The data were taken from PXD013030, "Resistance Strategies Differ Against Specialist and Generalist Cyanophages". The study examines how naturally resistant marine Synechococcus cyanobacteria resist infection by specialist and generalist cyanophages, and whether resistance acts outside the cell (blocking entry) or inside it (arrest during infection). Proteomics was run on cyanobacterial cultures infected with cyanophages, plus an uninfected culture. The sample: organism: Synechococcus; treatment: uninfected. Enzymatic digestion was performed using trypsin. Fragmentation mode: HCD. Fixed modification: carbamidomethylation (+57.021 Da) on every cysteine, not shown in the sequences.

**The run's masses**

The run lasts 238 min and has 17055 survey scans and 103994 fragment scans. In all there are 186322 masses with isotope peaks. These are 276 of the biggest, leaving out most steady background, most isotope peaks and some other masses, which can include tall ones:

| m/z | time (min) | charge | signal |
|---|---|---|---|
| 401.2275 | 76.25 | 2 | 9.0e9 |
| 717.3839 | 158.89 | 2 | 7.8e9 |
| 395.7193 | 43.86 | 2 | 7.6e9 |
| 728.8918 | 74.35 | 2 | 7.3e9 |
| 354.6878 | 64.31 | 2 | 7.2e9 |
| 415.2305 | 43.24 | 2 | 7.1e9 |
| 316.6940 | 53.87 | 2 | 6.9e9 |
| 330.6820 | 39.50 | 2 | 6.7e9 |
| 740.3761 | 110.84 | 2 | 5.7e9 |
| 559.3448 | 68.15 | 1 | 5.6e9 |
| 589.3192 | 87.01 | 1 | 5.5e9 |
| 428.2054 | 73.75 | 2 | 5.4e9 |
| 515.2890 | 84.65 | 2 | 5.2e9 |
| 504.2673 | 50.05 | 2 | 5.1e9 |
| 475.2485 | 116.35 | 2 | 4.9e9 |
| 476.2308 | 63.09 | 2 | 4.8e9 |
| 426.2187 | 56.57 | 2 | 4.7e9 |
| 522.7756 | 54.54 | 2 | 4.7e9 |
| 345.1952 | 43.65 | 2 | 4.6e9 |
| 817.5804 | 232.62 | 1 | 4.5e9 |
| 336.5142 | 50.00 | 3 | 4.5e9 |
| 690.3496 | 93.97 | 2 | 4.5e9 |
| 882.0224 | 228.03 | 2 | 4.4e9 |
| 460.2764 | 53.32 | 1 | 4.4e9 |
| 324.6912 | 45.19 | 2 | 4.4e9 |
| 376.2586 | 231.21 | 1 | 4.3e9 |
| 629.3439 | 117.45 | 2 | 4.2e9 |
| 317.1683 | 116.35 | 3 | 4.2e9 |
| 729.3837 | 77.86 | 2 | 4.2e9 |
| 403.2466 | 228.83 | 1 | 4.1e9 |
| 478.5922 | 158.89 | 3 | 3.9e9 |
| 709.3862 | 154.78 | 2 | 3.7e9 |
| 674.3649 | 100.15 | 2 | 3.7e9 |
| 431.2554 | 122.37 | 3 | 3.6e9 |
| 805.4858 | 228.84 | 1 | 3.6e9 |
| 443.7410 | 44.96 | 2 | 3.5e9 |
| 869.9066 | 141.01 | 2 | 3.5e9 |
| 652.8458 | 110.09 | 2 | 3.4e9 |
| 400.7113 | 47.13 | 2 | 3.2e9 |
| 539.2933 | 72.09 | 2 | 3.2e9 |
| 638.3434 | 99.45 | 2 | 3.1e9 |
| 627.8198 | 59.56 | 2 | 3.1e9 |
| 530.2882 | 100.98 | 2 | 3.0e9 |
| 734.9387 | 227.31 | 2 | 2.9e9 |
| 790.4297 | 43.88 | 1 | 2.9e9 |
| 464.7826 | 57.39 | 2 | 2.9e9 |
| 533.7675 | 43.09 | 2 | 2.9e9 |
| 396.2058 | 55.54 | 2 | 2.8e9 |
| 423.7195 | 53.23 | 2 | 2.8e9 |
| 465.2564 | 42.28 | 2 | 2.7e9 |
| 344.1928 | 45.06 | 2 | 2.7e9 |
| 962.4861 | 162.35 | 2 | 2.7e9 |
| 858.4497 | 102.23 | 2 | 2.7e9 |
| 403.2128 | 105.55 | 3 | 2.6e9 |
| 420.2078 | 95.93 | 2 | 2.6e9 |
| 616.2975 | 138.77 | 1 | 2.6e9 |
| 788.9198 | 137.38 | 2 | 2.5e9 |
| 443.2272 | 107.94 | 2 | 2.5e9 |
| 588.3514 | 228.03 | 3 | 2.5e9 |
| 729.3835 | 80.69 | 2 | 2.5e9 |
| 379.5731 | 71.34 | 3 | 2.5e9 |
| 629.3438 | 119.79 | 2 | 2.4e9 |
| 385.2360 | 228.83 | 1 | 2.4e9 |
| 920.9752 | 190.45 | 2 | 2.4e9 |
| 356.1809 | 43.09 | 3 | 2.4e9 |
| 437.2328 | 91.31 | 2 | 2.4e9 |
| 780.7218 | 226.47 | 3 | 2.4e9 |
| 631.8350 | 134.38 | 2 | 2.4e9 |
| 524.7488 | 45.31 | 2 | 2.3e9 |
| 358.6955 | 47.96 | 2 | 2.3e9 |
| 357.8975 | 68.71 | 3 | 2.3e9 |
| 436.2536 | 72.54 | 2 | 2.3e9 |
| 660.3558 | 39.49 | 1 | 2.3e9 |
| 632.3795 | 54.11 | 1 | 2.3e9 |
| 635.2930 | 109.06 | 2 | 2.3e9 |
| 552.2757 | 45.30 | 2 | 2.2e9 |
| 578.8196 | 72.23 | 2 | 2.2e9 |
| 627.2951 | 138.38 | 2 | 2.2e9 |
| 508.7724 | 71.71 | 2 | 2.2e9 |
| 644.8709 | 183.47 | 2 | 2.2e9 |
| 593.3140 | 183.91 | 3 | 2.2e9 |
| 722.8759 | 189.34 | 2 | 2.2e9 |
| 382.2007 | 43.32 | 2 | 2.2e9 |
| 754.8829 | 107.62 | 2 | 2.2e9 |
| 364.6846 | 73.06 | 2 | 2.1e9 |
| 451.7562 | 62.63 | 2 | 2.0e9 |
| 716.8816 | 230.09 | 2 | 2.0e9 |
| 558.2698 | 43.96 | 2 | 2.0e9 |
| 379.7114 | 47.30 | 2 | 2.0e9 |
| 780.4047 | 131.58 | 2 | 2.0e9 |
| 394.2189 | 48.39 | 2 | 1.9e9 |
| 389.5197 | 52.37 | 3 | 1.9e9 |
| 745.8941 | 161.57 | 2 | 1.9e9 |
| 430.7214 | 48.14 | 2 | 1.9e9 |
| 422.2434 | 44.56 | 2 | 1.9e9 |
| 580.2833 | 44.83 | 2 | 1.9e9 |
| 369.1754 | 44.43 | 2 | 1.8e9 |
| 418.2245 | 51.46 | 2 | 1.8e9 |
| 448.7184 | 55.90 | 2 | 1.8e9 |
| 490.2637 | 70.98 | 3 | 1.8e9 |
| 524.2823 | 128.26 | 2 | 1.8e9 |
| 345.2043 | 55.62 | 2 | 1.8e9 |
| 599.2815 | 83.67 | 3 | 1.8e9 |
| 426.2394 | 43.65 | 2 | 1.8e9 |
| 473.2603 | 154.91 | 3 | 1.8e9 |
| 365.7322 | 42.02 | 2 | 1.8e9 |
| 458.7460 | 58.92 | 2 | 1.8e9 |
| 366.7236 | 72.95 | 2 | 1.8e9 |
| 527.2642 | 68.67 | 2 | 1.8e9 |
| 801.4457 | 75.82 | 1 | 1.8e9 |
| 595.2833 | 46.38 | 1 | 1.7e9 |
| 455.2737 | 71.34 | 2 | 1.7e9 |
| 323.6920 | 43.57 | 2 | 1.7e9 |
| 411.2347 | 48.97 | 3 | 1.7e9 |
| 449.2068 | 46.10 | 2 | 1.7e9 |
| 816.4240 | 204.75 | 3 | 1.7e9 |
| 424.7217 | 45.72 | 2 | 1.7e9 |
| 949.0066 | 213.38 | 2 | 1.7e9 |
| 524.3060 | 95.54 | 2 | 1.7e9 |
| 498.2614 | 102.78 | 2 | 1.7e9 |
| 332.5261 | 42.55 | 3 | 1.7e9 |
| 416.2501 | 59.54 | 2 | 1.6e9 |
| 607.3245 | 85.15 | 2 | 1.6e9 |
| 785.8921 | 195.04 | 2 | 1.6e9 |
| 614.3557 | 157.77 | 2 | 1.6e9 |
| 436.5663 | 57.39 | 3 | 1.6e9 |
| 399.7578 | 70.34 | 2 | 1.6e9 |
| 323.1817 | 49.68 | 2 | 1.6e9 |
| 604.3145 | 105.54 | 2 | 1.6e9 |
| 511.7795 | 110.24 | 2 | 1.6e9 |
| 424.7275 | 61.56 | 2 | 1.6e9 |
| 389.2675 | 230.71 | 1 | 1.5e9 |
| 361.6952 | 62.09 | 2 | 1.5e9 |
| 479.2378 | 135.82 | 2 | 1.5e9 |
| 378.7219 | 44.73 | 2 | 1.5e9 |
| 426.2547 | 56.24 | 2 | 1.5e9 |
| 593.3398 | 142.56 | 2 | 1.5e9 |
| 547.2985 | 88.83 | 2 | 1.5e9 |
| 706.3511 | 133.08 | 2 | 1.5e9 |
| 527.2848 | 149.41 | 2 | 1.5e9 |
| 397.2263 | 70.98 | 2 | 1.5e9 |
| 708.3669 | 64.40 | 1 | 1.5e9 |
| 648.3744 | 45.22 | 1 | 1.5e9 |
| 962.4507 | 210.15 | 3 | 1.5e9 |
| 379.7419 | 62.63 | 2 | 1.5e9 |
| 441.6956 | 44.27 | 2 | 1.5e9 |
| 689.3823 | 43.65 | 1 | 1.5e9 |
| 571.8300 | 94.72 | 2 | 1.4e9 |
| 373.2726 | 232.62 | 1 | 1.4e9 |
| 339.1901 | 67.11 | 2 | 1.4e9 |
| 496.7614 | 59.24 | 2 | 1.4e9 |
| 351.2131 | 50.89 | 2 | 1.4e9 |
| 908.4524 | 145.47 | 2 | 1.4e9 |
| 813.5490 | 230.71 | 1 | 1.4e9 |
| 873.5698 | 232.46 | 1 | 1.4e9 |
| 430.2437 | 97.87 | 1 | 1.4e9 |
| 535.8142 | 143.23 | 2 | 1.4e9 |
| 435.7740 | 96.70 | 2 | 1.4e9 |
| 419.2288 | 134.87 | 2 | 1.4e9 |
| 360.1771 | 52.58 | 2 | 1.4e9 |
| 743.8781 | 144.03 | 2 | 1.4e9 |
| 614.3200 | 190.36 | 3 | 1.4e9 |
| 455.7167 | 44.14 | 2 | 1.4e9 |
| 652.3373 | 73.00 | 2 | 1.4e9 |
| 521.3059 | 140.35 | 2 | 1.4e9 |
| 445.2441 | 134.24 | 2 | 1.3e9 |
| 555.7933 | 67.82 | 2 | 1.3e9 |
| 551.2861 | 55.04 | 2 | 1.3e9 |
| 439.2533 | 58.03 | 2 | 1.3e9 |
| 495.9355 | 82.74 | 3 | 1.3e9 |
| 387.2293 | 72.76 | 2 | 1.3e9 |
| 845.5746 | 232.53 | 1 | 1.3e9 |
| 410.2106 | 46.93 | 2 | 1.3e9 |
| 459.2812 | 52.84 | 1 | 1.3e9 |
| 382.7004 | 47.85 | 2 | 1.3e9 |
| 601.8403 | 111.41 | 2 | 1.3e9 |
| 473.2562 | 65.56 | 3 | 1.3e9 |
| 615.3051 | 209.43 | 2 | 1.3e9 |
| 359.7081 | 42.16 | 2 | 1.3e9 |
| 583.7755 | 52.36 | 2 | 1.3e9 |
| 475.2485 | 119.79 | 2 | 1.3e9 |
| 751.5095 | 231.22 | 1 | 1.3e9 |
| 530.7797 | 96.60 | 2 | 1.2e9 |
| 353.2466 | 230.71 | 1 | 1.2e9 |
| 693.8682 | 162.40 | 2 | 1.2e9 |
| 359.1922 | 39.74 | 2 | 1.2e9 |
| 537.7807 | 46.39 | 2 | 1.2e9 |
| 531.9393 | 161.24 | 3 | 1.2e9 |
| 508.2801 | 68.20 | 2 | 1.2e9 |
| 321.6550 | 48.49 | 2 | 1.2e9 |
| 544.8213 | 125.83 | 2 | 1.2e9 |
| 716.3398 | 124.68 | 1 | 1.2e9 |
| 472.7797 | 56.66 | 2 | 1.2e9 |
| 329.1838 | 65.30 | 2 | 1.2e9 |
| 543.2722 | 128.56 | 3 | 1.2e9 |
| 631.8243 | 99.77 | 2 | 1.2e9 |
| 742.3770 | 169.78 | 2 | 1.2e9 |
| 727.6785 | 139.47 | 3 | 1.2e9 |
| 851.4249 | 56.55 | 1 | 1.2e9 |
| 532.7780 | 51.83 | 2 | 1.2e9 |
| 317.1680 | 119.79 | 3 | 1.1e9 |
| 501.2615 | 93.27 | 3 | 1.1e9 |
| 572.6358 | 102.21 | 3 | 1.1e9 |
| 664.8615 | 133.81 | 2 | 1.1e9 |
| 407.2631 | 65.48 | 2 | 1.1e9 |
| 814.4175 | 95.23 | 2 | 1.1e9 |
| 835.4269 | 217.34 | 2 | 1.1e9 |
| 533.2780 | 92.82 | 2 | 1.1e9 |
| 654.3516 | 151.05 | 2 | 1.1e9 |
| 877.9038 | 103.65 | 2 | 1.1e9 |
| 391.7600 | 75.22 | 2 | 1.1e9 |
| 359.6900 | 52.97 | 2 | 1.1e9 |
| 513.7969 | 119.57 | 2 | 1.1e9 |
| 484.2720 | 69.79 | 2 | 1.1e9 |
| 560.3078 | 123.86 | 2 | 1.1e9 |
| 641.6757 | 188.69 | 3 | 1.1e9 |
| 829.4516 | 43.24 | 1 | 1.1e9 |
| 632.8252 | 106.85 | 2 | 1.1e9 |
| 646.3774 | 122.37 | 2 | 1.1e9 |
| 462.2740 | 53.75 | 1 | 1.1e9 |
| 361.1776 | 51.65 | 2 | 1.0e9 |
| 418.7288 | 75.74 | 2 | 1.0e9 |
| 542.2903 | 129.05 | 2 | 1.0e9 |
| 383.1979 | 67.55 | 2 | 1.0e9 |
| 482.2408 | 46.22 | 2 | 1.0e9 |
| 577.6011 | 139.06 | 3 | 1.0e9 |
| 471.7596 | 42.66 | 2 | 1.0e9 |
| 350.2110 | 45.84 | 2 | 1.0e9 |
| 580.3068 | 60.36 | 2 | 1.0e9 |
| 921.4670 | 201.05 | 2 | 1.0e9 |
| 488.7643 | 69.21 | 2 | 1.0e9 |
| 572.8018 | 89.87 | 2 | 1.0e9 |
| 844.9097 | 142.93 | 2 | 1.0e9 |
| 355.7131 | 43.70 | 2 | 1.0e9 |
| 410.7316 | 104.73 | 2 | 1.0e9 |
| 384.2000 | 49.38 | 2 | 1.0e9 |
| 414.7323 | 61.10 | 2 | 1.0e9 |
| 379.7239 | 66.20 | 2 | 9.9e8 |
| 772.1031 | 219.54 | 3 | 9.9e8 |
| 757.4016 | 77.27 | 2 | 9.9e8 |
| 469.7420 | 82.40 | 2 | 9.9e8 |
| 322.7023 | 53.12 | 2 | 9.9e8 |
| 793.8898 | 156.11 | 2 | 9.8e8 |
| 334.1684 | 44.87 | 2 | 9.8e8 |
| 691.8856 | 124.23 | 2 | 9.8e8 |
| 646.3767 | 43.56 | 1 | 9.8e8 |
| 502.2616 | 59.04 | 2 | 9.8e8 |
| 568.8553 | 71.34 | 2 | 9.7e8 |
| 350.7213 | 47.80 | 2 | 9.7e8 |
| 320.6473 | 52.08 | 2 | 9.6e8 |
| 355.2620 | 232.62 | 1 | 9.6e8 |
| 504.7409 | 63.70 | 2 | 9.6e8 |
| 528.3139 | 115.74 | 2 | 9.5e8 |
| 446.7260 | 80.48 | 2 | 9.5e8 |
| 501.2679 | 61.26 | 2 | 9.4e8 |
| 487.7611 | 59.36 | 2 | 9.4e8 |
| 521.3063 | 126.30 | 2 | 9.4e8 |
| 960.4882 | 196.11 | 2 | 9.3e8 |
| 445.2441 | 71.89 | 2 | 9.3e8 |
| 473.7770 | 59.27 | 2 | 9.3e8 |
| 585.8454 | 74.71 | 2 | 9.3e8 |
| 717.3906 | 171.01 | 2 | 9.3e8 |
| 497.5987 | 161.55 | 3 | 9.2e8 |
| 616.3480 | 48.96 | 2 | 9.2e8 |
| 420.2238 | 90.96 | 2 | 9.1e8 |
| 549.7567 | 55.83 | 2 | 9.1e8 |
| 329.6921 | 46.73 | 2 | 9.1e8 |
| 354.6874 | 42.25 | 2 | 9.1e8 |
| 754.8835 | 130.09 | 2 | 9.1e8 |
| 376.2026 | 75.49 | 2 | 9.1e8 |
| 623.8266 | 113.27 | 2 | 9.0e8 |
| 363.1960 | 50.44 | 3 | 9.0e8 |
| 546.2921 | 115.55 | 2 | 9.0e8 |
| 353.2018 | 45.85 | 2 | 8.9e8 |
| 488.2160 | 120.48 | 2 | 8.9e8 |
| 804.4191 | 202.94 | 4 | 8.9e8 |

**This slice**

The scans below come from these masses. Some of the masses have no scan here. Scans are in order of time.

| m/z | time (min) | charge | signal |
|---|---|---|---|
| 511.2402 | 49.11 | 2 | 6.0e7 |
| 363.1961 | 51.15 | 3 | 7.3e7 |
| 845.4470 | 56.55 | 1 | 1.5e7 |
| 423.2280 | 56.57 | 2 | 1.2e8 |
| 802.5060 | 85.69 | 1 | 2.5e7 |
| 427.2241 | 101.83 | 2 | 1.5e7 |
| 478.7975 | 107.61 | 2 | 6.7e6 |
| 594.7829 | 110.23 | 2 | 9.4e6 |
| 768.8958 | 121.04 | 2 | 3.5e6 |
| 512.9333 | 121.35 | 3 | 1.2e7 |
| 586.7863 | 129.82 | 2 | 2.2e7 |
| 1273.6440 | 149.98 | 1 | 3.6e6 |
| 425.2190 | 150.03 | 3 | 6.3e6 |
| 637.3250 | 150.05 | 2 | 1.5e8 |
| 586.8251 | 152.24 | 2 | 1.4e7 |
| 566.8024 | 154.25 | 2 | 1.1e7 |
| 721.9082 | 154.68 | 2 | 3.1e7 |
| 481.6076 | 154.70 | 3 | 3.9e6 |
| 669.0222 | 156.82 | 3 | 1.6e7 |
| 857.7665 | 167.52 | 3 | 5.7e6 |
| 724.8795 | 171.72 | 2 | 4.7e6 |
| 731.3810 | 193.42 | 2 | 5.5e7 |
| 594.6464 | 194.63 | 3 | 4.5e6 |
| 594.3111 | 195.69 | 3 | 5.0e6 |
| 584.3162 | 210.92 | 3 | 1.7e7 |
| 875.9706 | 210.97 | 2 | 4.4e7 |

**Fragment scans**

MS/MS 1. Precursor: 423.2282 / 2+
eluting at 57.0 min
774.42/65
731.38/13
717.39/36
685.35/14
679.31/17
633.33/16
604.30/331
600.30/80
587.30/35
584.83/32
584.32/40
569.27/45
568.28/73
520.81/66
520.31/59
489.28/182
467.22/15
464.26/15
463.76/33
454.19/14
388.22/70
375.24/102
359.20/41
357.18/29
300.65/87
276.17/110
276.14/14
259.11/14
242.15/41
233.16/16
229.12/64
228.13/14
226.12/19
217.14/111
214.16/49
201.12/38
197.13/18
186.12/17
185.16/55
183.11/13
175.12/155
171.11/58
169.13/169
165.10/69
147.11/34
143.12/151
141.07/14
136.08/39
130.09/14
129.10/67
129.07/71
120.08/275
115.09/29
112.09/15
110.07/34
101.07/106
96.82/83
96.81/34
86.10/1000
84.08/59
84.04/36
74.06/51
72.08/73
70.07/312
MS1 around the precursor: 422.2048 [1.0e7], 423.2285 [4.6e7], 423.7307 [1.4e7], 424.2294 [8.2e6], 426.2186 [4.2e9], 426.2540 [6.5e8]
Call: AGLDNVTR
Confidence: confident, 99%
Fragment matches: 86.10 (imm. L/I) | 604.30 (y_5) | 489.28 (y_4) | 175.12 (y_1) | 143.12 (int GL-CO) | 276.17 (y_2) | 101.07 (a_2) | 375.24 (y_3) | 72.08 (imm. V) | 129.07 (b_2) | 774.42 (y_7) | 229.12 (int LD) | 171.11 (int GL) | 74.06 (imm. T) | 214.16 (a_3) | 242.15 (b_3) | 359.20 (y_6++) | 201.12 (int VT) | 717.39 (y_6) | 357.18 (b_4) | 112.09 (imm. R-NH3) | 454.19 (b_5-NH3) | 183.11 (int VT-H2O)

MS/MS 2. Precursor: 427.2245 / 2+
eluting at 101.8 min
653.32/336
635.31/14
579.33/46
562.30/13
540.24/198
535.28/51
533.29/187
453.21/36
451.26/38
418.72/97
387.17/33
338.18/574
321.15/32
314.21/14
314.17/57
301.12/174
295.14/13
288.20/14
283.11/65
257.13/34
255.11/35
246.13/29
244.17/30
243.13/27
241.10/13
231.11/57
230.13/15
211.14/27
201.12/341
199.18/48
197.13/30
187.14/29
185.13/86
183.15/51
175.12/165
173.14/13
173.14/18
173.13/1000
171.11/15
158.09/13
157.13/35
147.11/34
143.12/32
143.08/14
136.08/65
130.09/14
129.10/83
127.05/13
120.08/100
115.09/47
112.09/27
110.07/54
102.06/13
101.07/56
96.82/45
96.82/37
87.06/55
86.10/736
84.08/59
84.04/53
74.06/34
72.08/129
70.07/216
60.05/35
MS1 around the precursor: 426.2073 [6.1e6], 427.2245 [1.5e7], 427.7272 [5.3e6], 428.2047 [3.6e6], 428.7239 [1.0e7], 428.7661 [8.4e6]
Call: SLLSDYR
Confidence: confident, 99%
Fragment matches: 173.13 (a_2) | 86.10 (imm. L/I) | 338.18 (y_2) | 201.12 (b_2) | 653.32 (y_5) | 540.24 (y_4) | 175.12 (y_1) | 136.08 (imm. Y) | 453.21 (y_3) | 60.05 (a_1) | 321.15 (y_2-NH3) | 112.09 (imm. R-NH3) | 635.31 (y_5-H2O) | 314.21 (b_3) | 158.09 (y_1-NH3)

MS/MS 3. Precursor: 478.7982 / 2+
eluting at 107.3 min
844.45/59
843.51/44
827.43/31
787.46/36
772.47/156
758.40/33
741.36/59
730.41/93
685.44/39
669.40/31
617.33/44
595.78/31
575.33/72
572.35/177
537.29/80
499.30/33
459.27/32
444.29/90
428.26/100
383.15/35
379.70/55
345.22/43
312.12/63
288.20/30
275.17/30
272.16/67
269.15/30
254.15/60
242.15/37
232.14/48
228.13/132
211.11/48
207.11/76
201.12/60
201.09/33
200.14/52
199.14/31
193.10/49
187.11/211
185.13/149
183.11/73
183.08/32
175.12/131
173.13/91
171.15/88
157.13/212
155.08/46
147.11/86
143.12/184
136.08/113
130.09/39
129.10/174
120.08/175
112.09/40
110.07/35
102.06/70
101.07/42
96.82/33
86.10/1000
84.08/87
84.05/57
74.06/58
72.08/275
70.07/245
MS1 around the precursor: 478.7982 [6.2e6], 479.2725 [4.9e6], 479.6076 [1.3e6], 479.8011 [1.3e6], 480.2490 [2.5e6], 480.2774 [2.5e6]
Call: LASIQVIGR
Confidence: confident, 99%
Fragment matches: 86.10 (imm. L/I) | 72.08 (imm. V) | 157.13 (a_2) | 572.35 (y_5) | 772.47 (y_7) | 185.13 (b_2) | 228.13 (int QV) | 175.12 (y_1) | 173.13 (int SI-CO) | 444.29 (y_4) | 183.11 (int SI-H2O) | 272.16 (b_3) | 254.15 (b_3-H2O) | 201.12 (int SI) | 84.05 (imm. Q-NH3) | 200.14 (int QV-CO) | 232.14 (y_2) | 843.51 (y_8) | 345.22 (y_3) | 101.07 (imm. Q) | 112.09 (imm. R-NH3) | 685.44 (y_6) | 242.15 (int IQ)

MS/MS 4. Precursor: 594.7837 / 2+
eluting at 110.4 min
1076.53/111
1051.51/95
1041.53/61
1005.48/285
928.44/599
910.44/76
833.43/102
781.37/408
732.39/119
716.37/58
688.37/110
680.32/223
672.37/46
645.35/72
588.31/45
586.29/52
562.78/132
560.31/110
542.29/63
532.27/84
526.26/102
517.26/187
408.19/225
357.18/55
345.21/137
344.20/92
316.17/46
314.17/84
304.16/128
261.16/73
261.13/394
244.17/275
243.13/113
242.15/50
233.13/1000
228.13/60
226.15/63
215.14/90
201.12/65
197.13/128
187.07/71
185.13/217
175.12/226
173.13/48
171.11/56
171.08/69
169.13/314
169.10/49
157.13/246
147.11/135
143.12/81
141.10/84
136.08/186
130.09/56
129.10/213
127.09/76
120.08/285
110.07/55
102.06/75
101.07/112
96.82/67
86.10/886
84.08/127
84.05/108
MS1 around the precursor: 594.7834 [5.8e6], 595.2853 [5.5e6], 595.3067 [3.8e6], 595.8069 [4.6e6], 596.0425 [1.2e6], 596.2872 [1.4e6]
Call: M[Oxidation]LFTYGDTPK
Confidence: confident, 99%
Fragment matches: 233.13 (a_2) | 86.10 (imm. L/I) | 928.44 (y_8) | 781.37 (y_7) | 261.13 (b_2) | 120.08 (imm. F) | 244.17 (y_2) | 408.19 (b_3) | 680.32 (y_6) | 129.10 (y_1-H2O) | 517.26 (y_5) | 136.08 (imm. Y) | 345.21 (y_3) | 147.11 (y_1) | 562.78 (p-CH4SO++) | 197.13 (b_2-CH4SO) | 84.08 (imm. K-NH3) | 344.20 (b_3-CH4SO) | 910.44 (y_8-H2O) | 226.15 (y_2-H2O) | 1041.53 (y_9) | 130.09 (y_1-NH3)

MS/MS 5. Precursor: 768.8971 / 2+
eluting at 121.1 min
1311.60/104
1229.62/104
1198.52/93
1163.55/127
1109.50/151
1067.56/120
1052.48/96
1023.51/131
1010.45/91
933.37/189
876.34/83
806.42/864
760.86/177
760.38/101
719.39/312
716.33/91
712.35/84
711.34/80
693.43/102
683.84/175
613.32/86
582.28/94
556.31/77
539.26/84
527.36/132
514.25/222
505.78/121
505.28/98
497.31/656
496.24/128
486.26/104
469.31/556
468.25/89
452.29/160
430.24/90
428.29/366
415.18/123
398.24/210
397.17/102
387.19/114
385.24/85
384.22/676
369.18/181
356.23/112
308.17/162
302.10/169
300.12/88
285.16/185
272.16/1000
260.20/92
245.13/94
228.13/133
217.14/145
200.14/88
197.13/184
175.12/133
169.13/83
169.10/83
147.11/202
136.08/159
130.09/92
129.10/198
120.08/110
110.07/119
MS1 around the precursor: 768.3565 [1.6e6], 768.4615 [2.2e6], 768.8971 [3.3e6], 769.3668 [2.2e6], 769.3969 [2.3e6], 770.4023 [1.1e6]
Call: LGHAQDCLDVPALK
Confidence: confident, 99%
Fragment matches: 428.29 (y_4) | 147.11 (y_1) | 129.10 (y_1-H2O) | 683.84 (y_12++) | 308.17 (b_3) | 1109.50 (b_10) | 527.36 (y_5) | 110.07 (imm. H) | 1229.62 (y_11) | 760.38 (p-NH3++) | 130.09 (y_1-NH3) | 260.20 (y_2) | 1010.45 (b_9) | 712.35 (y_13++)

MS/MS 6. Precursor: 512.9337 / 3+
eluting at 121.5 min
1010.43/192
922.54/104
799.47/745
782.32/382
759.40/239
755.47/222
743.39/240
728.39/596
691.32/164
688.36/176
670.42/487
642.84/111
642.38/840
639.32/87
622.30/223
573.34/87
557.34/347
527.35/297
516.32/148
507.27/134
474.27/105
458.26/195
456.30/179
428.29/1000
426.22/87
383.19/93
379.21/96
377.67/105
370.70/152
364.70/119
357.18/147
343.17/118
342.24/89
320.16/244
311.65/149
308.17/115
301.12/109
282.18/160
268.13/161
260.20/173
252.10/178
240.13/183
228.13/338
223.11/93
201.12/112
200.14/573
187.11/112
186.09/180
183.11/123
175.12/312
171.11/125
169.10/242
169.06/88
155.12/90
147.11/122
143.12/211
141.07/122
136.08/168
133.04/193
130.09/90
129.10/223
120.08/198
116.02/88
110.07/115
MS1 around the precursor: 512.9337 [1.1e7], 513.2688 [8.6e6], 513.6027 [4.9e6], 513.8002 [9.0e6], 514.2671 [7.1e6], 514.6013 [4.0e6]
The same neutral mass as scan 5, at another charge and at about the same time. Shared peaks include that scan's b_3, b_9, y_1, y_2, y_4 and y_5.
Call: LGHAQDCLDVPALK
Confidence: confident, 99%
Fragment matches: 428.29 (y_4) | 642.38 (y_6) | 782.32 (b_7) | 527.35 (y_5) | 622.30 (b_6) | 129.10 (y_1-H2O) | 755.47 (y_7) | 143.12 (a_2) | 133.04 (imm. C(cam)) | 1010.43 (b_9) | 260.20 (y_2) | 282.18 (int PAL) | 311.65 (b_6++) | 507.27 (b_5) | 171.11 (b_2) | 147.11 (y_1) | 308.17 (b_3) | 110.07 (imm. H) | 379.21 (b_4) | 383.19 (int DVPA) | 130.09 (y_1-NH3)

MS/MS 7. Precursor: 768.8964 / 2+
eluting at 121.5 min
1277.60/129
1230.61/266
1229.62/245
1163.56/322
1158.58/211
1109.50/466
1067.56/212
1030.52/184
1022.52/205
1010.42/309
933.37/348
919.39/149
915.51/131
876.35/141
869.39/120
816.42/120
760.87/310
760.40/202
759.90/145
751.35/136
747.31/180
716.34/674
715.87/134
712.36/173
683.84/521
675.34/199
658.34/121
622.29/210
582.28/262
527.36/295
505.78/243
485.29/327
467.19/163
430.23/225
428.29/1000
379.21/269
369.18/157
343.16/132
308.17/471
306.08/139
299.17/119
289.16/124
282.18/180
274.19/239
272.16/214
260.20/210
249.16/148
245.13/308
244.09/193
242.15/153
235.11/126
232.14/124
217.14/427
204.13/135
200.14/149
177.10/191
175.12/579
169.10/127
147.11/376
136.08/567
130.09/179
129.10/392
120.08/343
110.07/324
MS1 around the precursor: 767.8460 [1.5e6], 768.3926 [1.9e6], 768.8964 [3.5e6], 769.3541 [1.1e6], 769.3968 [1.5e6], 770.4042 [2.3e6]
Same neutral mass as scan 6, in a different charge state and at about the same time. Shared peaks include that scan's b_3, b_4, b_6, y_1, y_2, y_4 and y_5.
Call: LGHAQDCLDVPALK
Confidence: confident, 99%
Fragment matches: 428.29 (y_4) | 683.84 (y_12++) | 308.17 (b_3) | 1109.50 (b_10) | 129.10 (y_1-H2O) | 147.11 (y_1) | 110.07 (imm. H) | 527.36 (y_5) | 379.21 (b_4) | 1229.62 (y_11) | 1158.58 (y_10) | 260.20 (y_2) | 622.29 (b_6) | 1030.52 (y_9) | 282.18 (int PAL) | 130.09 (y_1-NH3) | 712.36 (y_13++) | 915.51 (y_8) | 1277.60 (b_12)

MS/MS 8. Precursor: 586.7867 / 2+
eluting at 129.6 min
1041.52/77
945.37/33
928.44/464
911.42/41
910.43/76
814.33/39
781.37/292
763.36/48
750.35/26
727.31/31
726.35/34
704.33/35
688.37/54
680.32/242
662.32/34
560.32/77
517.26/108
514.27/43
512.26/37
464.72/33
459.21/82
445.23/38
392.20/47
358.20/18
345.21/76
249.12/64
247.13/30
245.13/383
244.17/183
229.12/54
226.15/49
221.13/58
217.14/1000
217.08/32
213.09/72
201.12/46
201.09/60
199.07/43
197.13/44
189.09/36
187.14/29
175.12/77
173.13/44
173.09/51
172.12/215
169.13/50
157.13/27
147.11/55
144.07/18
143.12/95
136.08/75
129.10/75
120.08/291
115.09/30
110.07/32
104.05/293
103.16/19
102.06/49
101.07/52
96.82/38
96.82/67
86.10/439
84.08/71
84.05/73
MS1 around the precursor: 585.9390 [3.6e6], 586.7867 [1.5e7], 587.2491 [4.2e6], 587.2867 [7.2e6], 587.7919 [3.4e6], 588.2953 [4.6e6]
Relative to scan 4, the neutral mass is about 15.99 Da lighter. The peaks in common include scan 4's y_1, y_2, y_3, y_5, y_6, y_7, y_8 and y_9. Shifted by that mass: that scan's b_2 to 245.13, b_3 to 392.20.
Call: MLFTYGDTPK
Confidence: confident, 99%
Fragment matches: 217.14 (a_2) | 928.44 (y_8) | 86.10 (imm. L/I) | 245.13 (b_2) | 104.05 (imm. M) | 781.37 (y_7) | 120.08 (imm. F) | 680.32 (y_6) | 244.17 (y_2) | 517.26 (y_5) | 1041.52 (y_9) | 910.43 (y_8-H2O) | 345.21 (y_3) | 136.08 (imm. Y) | 129.10 (y_1-H2O) | 84.08 (imm. K-NH3) | 249.12 (int FT) | 221.13 (int FT-CO) | 147.11 (y_1) | 226.15 (y_2-H2O) | 763.36 (y_7-H2O) | 392.20 (b_3) | 199.07 (int DT-H2O) | 911.42 (y_8-NH3) | 512.26 (y_9-H2O++) | 189.09 (int DT-CO) | 464.72 (y_8++) | 217.08 (int DT)

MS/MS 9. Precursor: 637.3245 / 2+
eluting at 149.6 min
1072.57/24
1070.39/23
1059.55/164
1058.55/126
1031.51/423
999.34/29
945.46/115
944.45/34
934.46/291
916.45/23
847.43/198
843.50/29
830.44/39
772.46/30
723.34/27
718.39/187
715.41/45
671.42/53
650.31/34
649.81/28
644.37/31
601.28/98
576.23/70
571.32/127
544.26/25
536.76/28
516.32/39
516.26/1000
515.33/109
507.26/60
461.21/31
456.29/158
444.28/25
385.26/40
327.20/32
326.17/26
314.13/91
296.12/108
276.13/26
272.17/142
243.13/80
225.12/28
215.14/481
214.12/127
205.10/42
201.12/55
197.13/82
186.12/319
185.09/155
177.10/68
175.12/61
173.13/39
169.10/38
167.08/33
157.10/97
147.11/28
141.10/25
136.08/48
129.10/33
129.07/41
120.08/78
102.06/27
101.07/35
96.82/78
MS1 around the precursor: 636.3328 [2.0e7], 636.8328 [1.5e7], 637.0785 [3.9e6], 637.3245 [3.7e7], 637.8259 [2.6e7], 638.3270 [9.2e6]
Call: EIPSEFDALPR
Confidence: confident, 99%
Fragment matches: 516.26 (y_9++) | 215.14 (a_2) | 1031.51 (y_9) | 934.46 (y_8) | 847.43 (y_7) | 718.39 (y_6) | 456.29 (y_4) | 185.09 (int PS) | 272.17 (y_2) | 571.32 (y_5) | 296.12 (int PSE-H2O) | 157.10 (int PS-CO) | 314.13 (int PSE) | 243.13 (b_2) | 120.08 (imm. F) | 576.23 (int PSEFD) | 175.12 (y_1) | 507.26 (y_9-H2O++) | 385.26 (y_3) | 167.08 (int PS-H2O) | 461.21 (int PSEF) | 225.12 (b_2-H2O) | 102.06 (a_1) | 916.45 (y_8-H2O)

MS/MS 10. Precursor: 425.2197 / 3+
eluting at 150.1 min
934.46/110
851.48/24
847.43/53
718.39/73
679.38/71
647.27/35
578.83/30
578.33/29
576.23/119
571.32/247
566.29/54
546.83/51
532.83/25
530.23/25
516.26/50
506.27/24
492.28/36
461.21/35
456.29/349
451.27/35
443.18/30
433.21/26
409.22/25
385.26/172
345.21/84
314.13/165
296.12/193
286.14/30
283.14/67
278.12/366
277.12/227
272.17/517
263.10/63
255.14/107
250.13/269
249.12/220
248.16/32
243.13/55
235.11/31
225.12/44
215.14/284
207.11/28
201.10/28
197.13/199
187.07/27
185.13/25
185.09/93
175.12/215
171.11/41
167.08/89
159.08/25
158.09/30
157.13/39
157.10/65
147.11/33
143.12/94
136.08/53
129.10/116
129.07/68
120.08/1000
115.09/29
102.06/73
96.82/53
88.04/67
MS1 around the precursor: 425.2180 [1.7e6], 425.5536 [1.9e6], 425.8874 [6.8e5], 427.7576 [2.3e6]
Same neutral mass as scan 9, in a different charge state and at about the same time. Shared peaks include scan 9's y_2, y_3, y_4, y_5, y_6, y_7, y_8 and y_9++.
Call: EIPSEFDALPR
Confidence: confident, 99%
Fragment matches: 120.08 (imm. F) | 272.17 (y_2) | 456.29 (y_4) | 215.14 (a_2) | 571.32 (y_5) | 277.12 (int EF) | 249.12 (int EF-CO) | 175.12 (y_1) | 296.12 (int PSE-H2O) | 385.26 (y_3) | 314.13 (int PSE) | 576.23 (int PSEFD) | 934.46 (y_8) | 255.14 (y_2-NH3) | 185.09 (int PS) | 167.08 (int PS-H2O) | 102.06 (a_1) | 718.39 (y_6) | 88.04 (imm. D) | 157.10 (int PS-CO) | 263.10 (int FD) | 243.13 (b_2) | 847.43 (y_7) | 516.26 (y_9++) | 225.12 (b_2-H2O) | 157.13 (int AL-CO) | 647.27 (int PSEFDA) | 235.11 (int FD-CO) | 158.09 (y_1-NH3) | 187.07 (int DA) | 159.08 (int DA-CO) | 185.13 (int AL)

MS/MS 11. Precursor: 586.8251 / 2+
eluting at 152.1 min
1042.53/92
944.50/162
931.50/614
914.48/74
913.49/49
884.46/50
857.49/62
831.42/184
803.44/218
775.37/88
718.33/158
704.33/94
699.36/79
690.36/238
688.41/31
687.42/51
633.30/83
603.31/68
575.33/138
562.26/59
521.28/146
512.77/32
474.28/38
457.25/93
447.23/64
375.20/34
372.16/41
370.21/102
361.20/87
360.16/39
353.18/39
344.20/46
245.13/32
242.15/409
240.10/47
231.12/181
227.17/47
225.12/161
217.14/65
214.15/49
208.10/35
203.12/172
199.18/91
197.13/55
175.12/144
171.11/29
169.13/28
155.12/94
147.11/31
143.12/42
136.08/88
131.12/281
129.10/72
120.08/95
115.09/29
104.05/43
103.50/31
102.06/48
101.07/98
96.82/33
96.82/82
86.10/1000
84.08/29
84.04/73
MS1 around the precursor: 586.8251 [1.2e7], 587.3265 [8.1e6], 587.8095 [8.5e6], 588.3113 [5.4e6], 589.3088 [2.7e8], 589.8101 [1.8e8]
Call: LQQIDTLWR
Confidence: confident, 99%
Fragment matches: 86.10 (imm. L/I) | 931.50 (y_7) | 242.15 (b_2) | 690.36 (y_5) | 803.44 (y_6) | 225.12 (b_2-NH3) | 521.28 (y_8-H2O++) | 175.12 (y_1) | 575.33 (y_4) | 370.21 (b_3) | 101.07 (imm. Q) | 1042.53 (y_8-NH3) | 361.20 (y_2) | 914.48 (y_7-NH3) | 84.04 (imm. Q-NH3) | 214.15 (a_2) | 913.49 (y_7-H2O) | 353.18 (b_3-NH3) | 474.28 (y_3)

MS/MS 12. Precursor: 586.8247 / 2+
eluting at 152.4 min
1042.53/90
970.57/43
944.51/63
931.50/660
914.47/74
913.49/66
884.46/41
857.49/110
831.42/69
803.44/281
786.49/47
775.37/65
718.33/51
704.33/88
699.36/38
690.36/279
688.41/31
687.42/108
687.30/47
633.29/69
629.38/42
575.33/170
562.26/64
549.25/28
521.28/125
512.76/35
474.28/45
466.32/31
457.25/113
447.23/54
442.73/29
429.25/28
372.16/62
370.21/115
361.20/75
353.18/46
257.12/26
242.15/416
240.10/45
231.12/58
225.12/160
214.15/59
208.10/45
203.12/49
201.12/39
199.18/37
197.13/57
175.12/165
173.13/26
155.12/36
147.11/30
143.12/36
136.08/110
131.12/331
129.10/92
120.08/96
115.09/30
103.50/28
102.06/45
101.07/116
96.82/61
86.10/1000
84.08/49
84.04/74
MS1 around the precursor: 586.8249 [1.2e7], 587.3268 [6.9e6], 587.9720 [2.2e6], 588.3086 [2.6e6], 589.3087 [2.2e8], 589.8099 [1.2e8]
The same precursor as scan 11 and at about the same time. The peaks in common include scan 11's b_3, y_1, y_2, y_3, y_4, y_5, y_6 and y_7.
Call: LQQIDTLWR
Confidence: confident, 99%
Fragment matches: 86.10 (imm. L/I) | 931.50 (y_7) | 242.15 (b_2) | 803.44 (y_6) | 690.36 (y_5) | 575.33 (y_4) | 175.12 (y_1) | 225.12 (b_2-NH3) | 521.28 (y_8-H2O++) | 101.07 (imm. Q) | 370.21 (b_3) | 1042.53 (y_8-NH3) | 361.20 (y_2) | 914.47 (y_7-NH3) | 84.04 (imm. Q-NH3) | 913.49 (y_7-H2O) | 214.15 (a_2) | 353.18 (b_3-NH3) | 474.28 (y_3) | 257.12 (int QQ)

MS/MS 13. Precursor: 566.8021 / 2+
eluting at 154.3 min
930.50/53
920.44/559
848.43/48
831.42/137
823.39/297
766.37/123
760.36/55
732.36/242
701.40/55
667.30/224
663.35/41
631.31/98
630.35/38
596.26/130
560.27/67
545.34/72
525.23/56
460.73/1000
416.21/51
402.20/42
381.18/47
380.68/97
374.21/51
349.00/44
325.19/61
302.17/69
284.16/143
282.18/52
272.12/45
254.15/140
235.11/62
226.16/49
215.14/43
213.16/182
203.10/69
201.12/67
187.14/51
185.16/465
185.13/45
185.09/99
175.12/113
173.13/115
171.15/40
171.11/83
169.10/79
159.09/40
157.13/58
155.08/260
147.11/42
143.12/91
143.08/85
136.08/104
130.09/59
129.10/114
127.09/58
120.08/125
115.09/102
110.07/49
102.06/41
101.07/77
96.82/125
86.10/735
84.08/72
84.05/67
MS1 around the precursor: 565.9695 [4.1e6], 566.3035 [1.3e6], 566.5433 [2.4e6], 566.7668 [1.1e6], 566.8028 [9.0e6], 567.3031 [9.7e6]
Call: no reliable match

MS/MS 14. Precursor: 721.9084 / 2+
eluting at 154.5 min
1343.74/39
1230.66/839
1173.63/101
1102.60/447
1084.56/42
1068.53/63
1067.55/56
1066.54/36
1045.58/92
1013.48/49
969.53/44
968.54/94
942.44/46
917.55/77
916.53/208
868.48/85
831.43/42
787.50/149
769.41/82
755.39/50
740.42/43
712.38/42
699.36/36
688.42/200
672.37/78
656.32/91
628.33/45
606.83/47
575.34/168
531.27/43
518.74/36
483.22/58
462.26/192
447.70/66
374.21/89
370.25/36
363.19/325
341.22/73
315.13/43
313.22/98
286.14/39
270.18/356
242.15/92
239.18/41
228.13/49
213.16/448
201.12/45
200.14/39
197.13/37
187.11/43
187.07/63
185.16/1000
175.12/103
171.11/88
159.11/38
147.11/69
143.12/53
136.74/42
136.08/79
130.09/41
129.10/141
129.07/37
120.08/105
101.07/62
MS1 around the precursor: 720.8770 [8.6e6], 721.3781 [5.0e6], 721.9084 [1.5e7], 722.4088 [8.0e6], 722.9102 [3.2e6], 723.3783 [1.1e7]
Call: VLGAGEEVLLVSEK
Confidence: confident, 99%
Fragment matches: 185.16 (a_2) | 1230.66 (y_12) | 213.16 (b_2) | 1102.60 (y_10) | 270.18 (b_3) | 363.19 (y_3) | 916.53 (y_8) | 688.42 (y_6) | 462.26 (y_4) | 575.34 (y_5) | 787.50 (y_7) | 129.10 (y_1-H2O) | 1173.63 (y_11) | 313.22 (a_4) | 1045.58 (y_9) | 242.15 (int LGA) | 656.32 (b_7) | 171.11 (int LG) | 868.48 (b_9) | 672.37 (y_13++) | 341.22 (b_4) | 147.11 (y_1) | 187.07 (int GE) | 101.07 (int GA-CO) | 143.12 (int LG-CO) | 755.39 (b_8) | 606.83 (y_12-H2O++) | 628.33 (a_7) | 315.13 (int GAGE) | 187.11 (int VS) | 130.09 (y_1-NH3) | 1343.74 (y_13) | 159.11 (int VS-CO) | 129.07 (int GA)

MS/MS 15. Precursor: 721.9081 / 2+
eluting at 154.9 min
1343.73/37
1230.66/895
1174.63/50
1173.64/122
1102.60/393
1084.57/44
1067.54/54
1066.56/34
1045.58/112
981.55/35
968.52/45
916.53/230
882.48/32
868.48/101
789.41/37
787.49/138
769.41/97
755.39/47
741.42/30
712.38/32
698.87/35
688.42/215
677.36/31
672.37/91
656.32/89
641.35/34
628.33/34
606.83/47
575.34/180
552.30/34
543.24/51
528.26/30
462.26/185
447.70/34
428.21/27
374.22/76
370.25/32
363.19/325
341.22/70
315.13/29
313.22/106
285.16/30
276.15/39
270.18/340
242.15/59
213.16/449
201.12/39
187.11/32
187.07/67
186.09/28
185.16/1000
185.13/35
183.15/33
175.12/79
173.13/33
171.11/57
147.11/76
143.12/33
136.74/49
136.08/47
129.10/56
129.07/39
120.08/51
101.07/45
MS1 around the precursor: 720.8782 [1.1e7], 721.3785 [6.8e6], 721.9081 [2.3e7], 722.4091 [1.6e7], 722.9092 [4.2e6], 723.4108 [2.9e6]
The same precursor as scan 14 and at about the same time. The peaks in common include that scan's y_7, y_8, y_9, y_10, y_11, y_12, y_13 and y_13++.
Call: VLGAGEEVLLVSEK
Confidence: confident, 99%
Fragment matches: 185.16 (a_2) | 1230.66 (y_12) | 213.16 (b_2) | 1102.60 (y_10) | 270.18 (b_3) | 363.19 (y_3) | 916.53 (y_8) | 688.42 (y_6) | 462.26 (y_4) | 575.34 (y_5) | 787.49 (y_7) | 1173.64 (y_11) | 1045.58 (y_9) | 313.22 (a_4) | 868.48 (b_9) | 672.37 (y_13++) | 656.32 (b_7) | 147.11 (y_1) | 341.22 (b_4) | 187.07 (int GE) | 242.15 (int LGA) | 171.11 (int LG) | 129.10 (y_1-H2O) | 606.83 (y_12-H2O++) | 755.39 (b_8) | 101.07 (int GA-CO) | 129.07 (int GA) | 276.15 (y_2) | 1343.73 (y_13) | 981.55 (b_10) | 628.33 (a_7) | 143.12 (int LG-CO) | 187.11 (int VS) | 315.13 (int GAGE) | 186.09 (int GAG)

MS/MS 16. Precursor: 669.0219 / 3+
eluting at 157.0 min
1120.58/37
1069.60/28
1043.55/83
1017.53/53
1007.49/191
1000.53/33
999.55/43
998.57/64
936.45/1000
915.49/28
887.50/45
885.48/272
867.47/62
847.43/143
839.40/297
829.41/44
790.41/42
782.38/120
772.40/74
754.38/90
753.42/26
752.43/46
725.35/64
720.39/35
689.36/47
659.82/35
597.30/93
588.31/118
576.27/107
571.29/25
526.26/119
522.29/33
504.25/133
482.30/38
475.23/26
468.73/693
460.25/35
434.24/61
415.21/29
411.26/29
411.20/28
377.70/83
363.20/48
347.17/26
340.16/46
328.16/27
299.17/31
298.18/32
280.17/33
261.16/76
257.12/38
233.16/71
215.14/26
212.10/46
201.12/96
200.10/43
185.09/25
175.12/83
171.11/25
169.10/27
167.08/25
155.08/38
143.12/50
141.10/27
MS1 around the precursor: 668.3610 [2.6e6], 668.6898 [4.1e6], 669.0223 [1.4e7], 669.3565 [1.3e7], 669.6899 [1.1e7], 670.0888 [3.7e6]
Call: unknown

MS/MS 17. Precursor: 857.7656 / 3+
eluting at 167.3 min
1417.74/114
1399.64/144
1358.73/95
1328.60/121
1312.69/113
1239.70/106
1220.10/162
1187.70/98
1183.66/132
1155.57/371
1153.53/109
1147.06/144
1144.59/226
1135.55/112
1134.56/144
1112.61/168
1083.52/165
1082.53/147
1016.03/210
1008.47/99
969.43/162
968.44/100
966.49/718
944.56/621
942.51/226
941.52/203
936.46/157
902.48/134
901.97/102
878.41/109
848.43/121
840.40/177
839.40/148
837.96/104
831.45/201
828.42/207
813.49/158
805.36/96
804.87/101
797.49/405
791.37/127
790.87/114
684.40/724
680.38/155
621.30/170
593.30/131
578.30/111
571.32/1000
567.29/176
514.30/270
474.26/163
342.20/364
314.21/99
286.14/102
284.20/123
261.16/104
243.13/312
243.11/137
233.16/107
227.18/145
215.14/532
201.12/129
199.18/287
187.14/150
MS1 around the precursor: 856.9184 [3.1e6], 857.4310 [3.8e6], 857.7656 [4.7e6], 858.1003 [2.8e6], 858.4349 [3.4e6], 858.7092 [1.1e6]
Call: unassigned

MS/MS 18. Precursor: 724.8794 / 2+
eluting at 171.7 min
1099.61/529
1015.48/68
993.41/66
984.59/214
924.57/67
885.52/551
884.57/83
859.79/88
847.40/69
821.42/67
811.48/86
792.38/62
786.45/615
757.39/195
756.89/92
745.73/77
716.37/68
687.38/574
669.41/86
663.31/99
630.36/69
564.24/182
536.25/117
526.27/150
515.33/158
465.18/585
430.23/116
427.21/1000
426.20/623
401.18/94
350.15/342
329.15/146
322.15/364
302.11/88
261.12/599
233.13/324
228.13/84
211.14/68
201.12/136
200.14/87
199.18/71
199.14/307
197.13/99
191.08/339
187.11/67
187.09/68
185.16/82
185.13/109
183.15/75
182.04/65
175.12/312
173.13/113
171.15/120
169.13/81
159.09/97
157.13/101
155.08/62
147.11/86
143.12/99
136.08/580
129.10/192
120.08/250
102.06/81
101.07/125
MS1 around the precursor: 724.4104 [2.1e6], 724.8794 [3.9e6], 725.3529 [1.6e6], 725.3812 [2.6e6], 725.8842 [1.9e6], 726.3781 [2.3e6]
Call: YWDVVVGDQVIR
Confidence: confident, 99%
Fragment matches: 786.45 (y_7) | 465.18 (b_3) | 136.08 (imm. Y) | 687.38 (y_6) | 885.52 (y_8) | 1099.61 (y_10) | 322.15 (a_2) | 350.15 (b_2) | 175.12 (y_1) | 199.14 (int VV) | 984.59 (y_9) | 564.24 (b_4) | 515.33 (y_4) | 101.07 (imm. Q) | 171.15 (int VV-CO) | 536.25 (a_4) | 663.31 (b_5) | 159.09 (imm. W) | 401.18 (int WDV) | 302.11 (int WD) | 228.13 (int QV) | 630.36 (y_5) | 716.37 (p-NH3++)

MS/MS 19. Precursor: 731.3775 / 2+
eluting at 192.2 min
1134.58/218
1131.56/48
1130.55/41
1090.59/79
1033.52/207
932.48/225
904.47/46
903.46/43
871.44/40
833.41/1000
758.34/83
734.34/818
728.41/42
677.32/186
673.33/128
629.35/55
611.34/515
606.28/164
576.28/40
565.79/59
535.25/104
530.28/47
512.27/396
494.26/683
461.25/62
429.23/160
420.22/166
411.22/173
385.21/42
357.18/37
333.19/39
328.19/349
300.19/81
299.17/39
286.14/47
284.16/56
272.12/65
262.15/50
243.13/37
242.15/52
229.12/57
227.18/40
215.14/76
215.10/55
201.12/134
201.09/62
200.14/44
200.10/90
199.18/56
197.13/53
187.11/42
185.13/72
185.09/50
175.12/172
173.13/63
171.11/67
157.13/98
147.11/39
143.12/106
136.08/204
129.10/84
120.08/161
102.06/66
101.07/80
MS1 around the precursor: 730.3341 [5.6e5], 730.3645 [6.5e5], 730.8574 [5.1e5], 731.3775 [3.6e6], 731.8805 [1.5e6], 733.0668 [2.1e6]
Call: not identified

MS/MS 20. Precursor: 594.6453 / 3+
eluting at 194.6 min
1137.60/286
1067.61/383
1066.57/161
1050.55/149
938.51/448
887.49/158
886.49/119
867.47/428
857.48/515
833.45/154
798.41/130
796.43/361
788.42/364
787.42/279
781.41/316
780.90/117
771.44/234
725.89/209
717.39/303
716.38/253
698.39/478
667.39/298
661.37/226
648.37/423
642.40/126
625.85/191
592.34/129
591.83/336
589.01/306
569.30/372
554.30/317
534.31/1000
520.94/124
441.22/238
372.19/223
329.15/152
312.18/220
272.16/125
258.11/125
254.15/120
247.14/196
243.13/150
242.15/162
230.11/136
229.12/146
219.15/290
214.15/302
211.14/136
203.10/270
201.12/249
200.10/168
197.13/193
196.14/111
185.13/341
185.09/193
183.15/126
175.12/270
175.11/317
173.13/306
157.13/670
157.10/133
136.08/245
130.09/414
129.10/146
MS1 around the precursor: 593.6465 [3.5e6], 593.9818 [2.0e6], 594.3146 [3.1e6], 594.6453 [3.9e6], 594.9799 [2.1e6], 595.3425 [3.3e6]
Call: TTQEAIAQAAELLEHR via the M+1 peak
Confidence: confident, 99%
Fragment matches: 938.51 (y_8) | 867.47 (y_7) | 569.30 (y_10++) | 796.43 (y_6) | 554.30 (y_4) | 175.11 (a_2) | 781.41 (y_14-NH3++) | 667.39 (y_5) | 1137.60 (y_10) | 203.10 (b_2) | 175.12 (y_1) | 441.22 (y_3) | 661.37 (y_12++) | 312.18 (y_2) | 725.89 (y_13++) | 185.09 (b_2-H2O) | 625.85 (y_11++) | 1066.57 (y_9) | 329.15 (int QEA) | 780.90 (y_14-H2O++)

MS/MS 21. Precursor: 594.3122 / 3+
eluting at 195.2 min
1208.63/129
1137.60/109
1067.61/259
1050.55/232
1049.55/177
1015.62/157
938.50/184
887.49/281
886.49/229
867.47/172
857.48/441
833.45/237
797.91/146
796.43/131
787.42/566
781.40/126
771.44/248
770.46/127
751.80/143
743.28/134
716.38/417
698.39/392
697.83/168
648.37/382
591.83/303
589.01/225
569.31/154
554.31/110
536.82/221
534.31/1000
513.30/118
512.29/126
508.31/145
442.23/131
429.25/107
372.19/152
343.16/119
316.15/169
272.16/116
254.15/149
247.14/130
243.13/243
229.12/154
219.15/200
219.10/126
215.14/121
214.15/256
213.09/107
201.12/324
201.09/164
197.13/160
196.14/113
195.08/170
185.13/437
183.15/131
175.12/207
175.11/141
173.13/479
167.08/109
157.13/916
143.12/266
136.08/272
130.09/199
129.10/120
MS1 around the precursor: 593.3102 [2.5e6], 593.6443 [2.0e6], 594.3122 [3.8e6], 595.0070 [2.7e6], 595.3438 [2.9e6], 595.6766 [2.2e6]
Call: TTQEAIAQAAELLEHR
Confidence: fairly confident, 90%
Fragment matches: 1050.55 (y_9-NH3 13C) | 175.12 (y_1) | 938.50 (y_8) | 1049.55 (y_9-NH3) | 867.47 (y_7) | 569.31 (y_10++) | 175.11 (a_2) | 796.43 (y_6) | 781.40 (y_14-NH3++) | 554.31 (y_4) | 1137.60 (y_10)
Further peaks fit a co-eluting peptide: ALSIDAGTYVAGFSHLR, 3+, precursor 593.31. Ions: 185.13 (b_2) | 512.29 (y_4) | 716.38 (y_6) | 787.42 (y_7) | 886.49 (y_8)

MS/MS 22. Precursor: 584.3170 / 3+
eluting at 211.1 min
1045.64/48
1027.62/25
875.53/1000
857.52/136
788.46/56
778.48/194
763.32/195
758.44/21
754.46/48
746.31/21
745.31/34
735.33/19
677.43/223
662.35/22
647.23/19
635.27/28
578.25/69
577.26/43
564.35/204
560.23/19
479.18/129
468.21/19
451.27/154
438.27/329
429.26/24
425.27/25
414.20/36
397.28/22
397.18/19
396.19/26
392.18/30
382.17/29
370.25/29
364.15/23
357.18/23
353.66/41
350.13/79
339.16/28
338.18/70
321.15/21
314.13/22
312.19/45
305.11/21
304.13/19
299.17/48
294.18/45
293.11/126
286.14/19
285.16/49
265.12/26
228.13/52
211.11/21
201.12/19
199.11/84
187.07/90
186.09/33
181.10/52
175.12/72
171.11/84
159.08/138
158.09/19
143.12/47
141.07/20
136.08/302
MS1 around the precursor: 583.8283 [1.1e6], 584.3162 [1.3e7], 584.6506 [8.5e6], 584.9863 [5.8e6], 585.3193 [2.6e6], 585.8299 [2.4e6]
Call: DAYEVQGIPTLILYR
Confidence: confident, 99%
Fragment matches: 875.53 (y_7) | 438.27 (y_7++) | 136.08 (imm. Y) | 677.43 (y_5) | 564.35 (y_4) | 763.32 (b_7) | 778.48 (y_6) | 451.27 (y_3) | 159.08 (a_2) | 857.52 (y_7-H2O) | 479.18 (b_4) | 293.11 (int YE) | 187.07 (b_2) | 199.11 (int PT) | 171.11 (int GI) | 350.13 (b_3) | 175.12 (y_1) | 338.18 (y_2) | 578.25 (b_5) | 181.10 (int PT-H2O) | 228.13 (int VQ) | 285.16 (int VQG) | 1045.64 (y_9) | 299.17 (int QGI) | 143.12 (int GI-CO) | 312.19 (int IPT) | 294.18 (int IPT-H2O) | 414.20 (int EVQG) | 745.31 (b_7-H2O) | 186.09 (int QG) | 339.16 (int EVQ-H2O) | 265.12 (int YE-CO) | 1027.62 (y_9-H2O) | 425.27 (int IPTL) | 429.26 (y_7-H2O++) | 357.18 (int EVQ) | 364.15 (int AYE) | 321.15 (y_2-NH3) | 158.09 (y_1-NH3) | 560.23 (b_5-H2O) | 735.33 (a_7)

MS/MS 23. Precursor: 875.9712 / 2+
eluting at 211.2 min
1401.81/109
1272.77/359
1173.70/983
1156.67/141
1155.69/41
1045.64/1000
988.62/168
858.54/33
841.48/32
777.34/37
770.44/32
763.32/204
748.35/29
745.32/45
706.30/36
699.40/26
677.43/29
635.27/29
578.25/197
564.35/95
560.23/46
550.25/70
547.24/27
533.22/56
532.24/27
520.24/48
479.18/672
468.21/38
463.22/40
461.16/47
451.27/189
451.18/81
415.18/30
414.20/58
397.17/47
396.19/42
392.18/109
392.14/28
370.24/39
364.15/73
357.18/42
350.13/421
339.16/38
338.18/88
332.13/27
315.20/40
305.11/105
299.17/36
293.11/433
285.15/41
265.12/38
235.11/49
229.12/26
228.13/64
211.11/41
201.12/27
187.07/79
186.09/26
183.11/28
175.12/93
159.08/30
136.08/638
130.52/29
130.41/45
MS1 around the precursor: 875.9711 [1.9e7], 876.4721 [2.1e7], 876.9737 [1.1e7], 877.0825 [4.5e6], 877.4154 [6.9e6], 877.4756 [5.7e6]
Same neutral mass as scan 22, at another charge and at about the same time. Shared peaks include scan 22's b_5, b_7, y_1, y_2, y_3, y_4, y_5 and y_9.
Call: DAYEVQGIPTLILYR
Confidence: confident, 99%
Fragment matches: 1045.64 (y_9) | 1173.70 (y_10) | 479.18 (b_4) | 136.08 (imm. Y) | 293.11 (int YE) | 350.13 (b_3) | 1272.77 (y_11) | 763.32 (b_7) | 578.25 (b_5) | 451.27 (y_3) | 988.62 (y_8) | 1156.67 (y_10-NH3) | 1401.81 (y_12) | 564.35 (y_4) | 175.12 (y_1) | 338.18 (y_2) | 451.18 (a_4) | 187.07 (b_2) | 364.15 (int AYE) | 550.25 (a_5) | 228.13 (int VQ) | 414.20 (int EVQG) | 235.11 (int AY) | 520.24 (int YEVQ) | 560.23 (b_5-H2O) | 745.32 (b_7-H2O) | 357.18 (int EVQ) | 285.15 (int VQG) | 211.11 (int EV-H2O) | 1155.69 (y_10-H2O) | 463.22 (int AYEV) | 265.12 (int YE-CO) | 706.30 (b_6) | 299.17 (int QGI) | 159.08 (a_2) | 677.43 (y_5) | 201.12 (int EV-CO) | 332.13 (b_3-H2O) | 186.09 (int QG) | 229.12 (int EV)
Further peaks fit a co-eluting peptide: AISEGYNAATGDYVDM[Oxidation]LAAGIVDPAK, 3+, precursor 876.75. Ions: 315.20 (y_3) | 699.40 (y_7) | 770.44 (y_8) | 841.48 (y_9)

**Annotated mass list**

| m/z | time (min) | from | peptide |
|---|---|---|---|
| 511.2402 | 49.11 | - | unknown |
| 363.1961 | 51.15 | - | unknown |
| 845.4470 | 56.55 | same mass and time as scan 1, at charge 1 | AGLDNVTR |
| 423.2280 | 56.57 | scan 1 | AGLDNVTR |
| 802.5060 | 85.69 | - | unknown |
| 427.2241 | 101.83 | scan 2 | SLLSDYR |
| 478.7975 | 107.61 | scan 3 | LASIQVIGR |
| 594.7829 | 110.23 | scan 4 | M[Oxidation]LFTYGDTPK |
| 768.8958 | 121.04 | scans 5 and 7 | LGHAQDCLDVPALK |
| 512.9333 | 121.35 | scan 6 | LGHAQDCLDVPALK |
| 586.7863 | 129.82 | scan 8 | MLFTYGDTPK |
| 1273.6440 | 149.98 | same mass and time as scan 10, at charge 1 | EIPSEFDALPR |
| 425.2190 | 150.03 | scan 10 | EIPSEFDALPR |
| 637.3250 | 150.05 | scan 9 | EIPSEFDALPR |
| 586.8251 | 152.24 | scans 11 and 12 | LQQIDTLWR |
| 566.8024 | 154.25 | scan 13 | unknown |
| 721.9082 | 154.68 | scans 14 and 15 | VLGAGEEVLLVSEK |
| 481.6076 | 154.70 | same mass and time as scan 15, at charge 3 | VLGAGEEVLLVSEK |
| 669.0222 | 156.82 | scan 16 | unknown |
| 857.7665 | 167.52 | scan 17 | unknown |
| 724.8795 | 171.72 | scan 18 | YWDVVVGDQVIR |
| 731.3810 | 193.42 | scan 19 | unknown |
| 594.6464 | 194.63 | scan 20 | TTQEAIAQAAELLEHR via the M+1 peak |
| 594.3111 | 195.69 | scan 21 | TTQEAIAQAAELLEHR |
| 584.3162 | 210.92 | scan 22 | DAYEVQGIPTLILYR |
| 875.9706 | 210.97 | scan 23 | DAYEVQGIPTLILYR |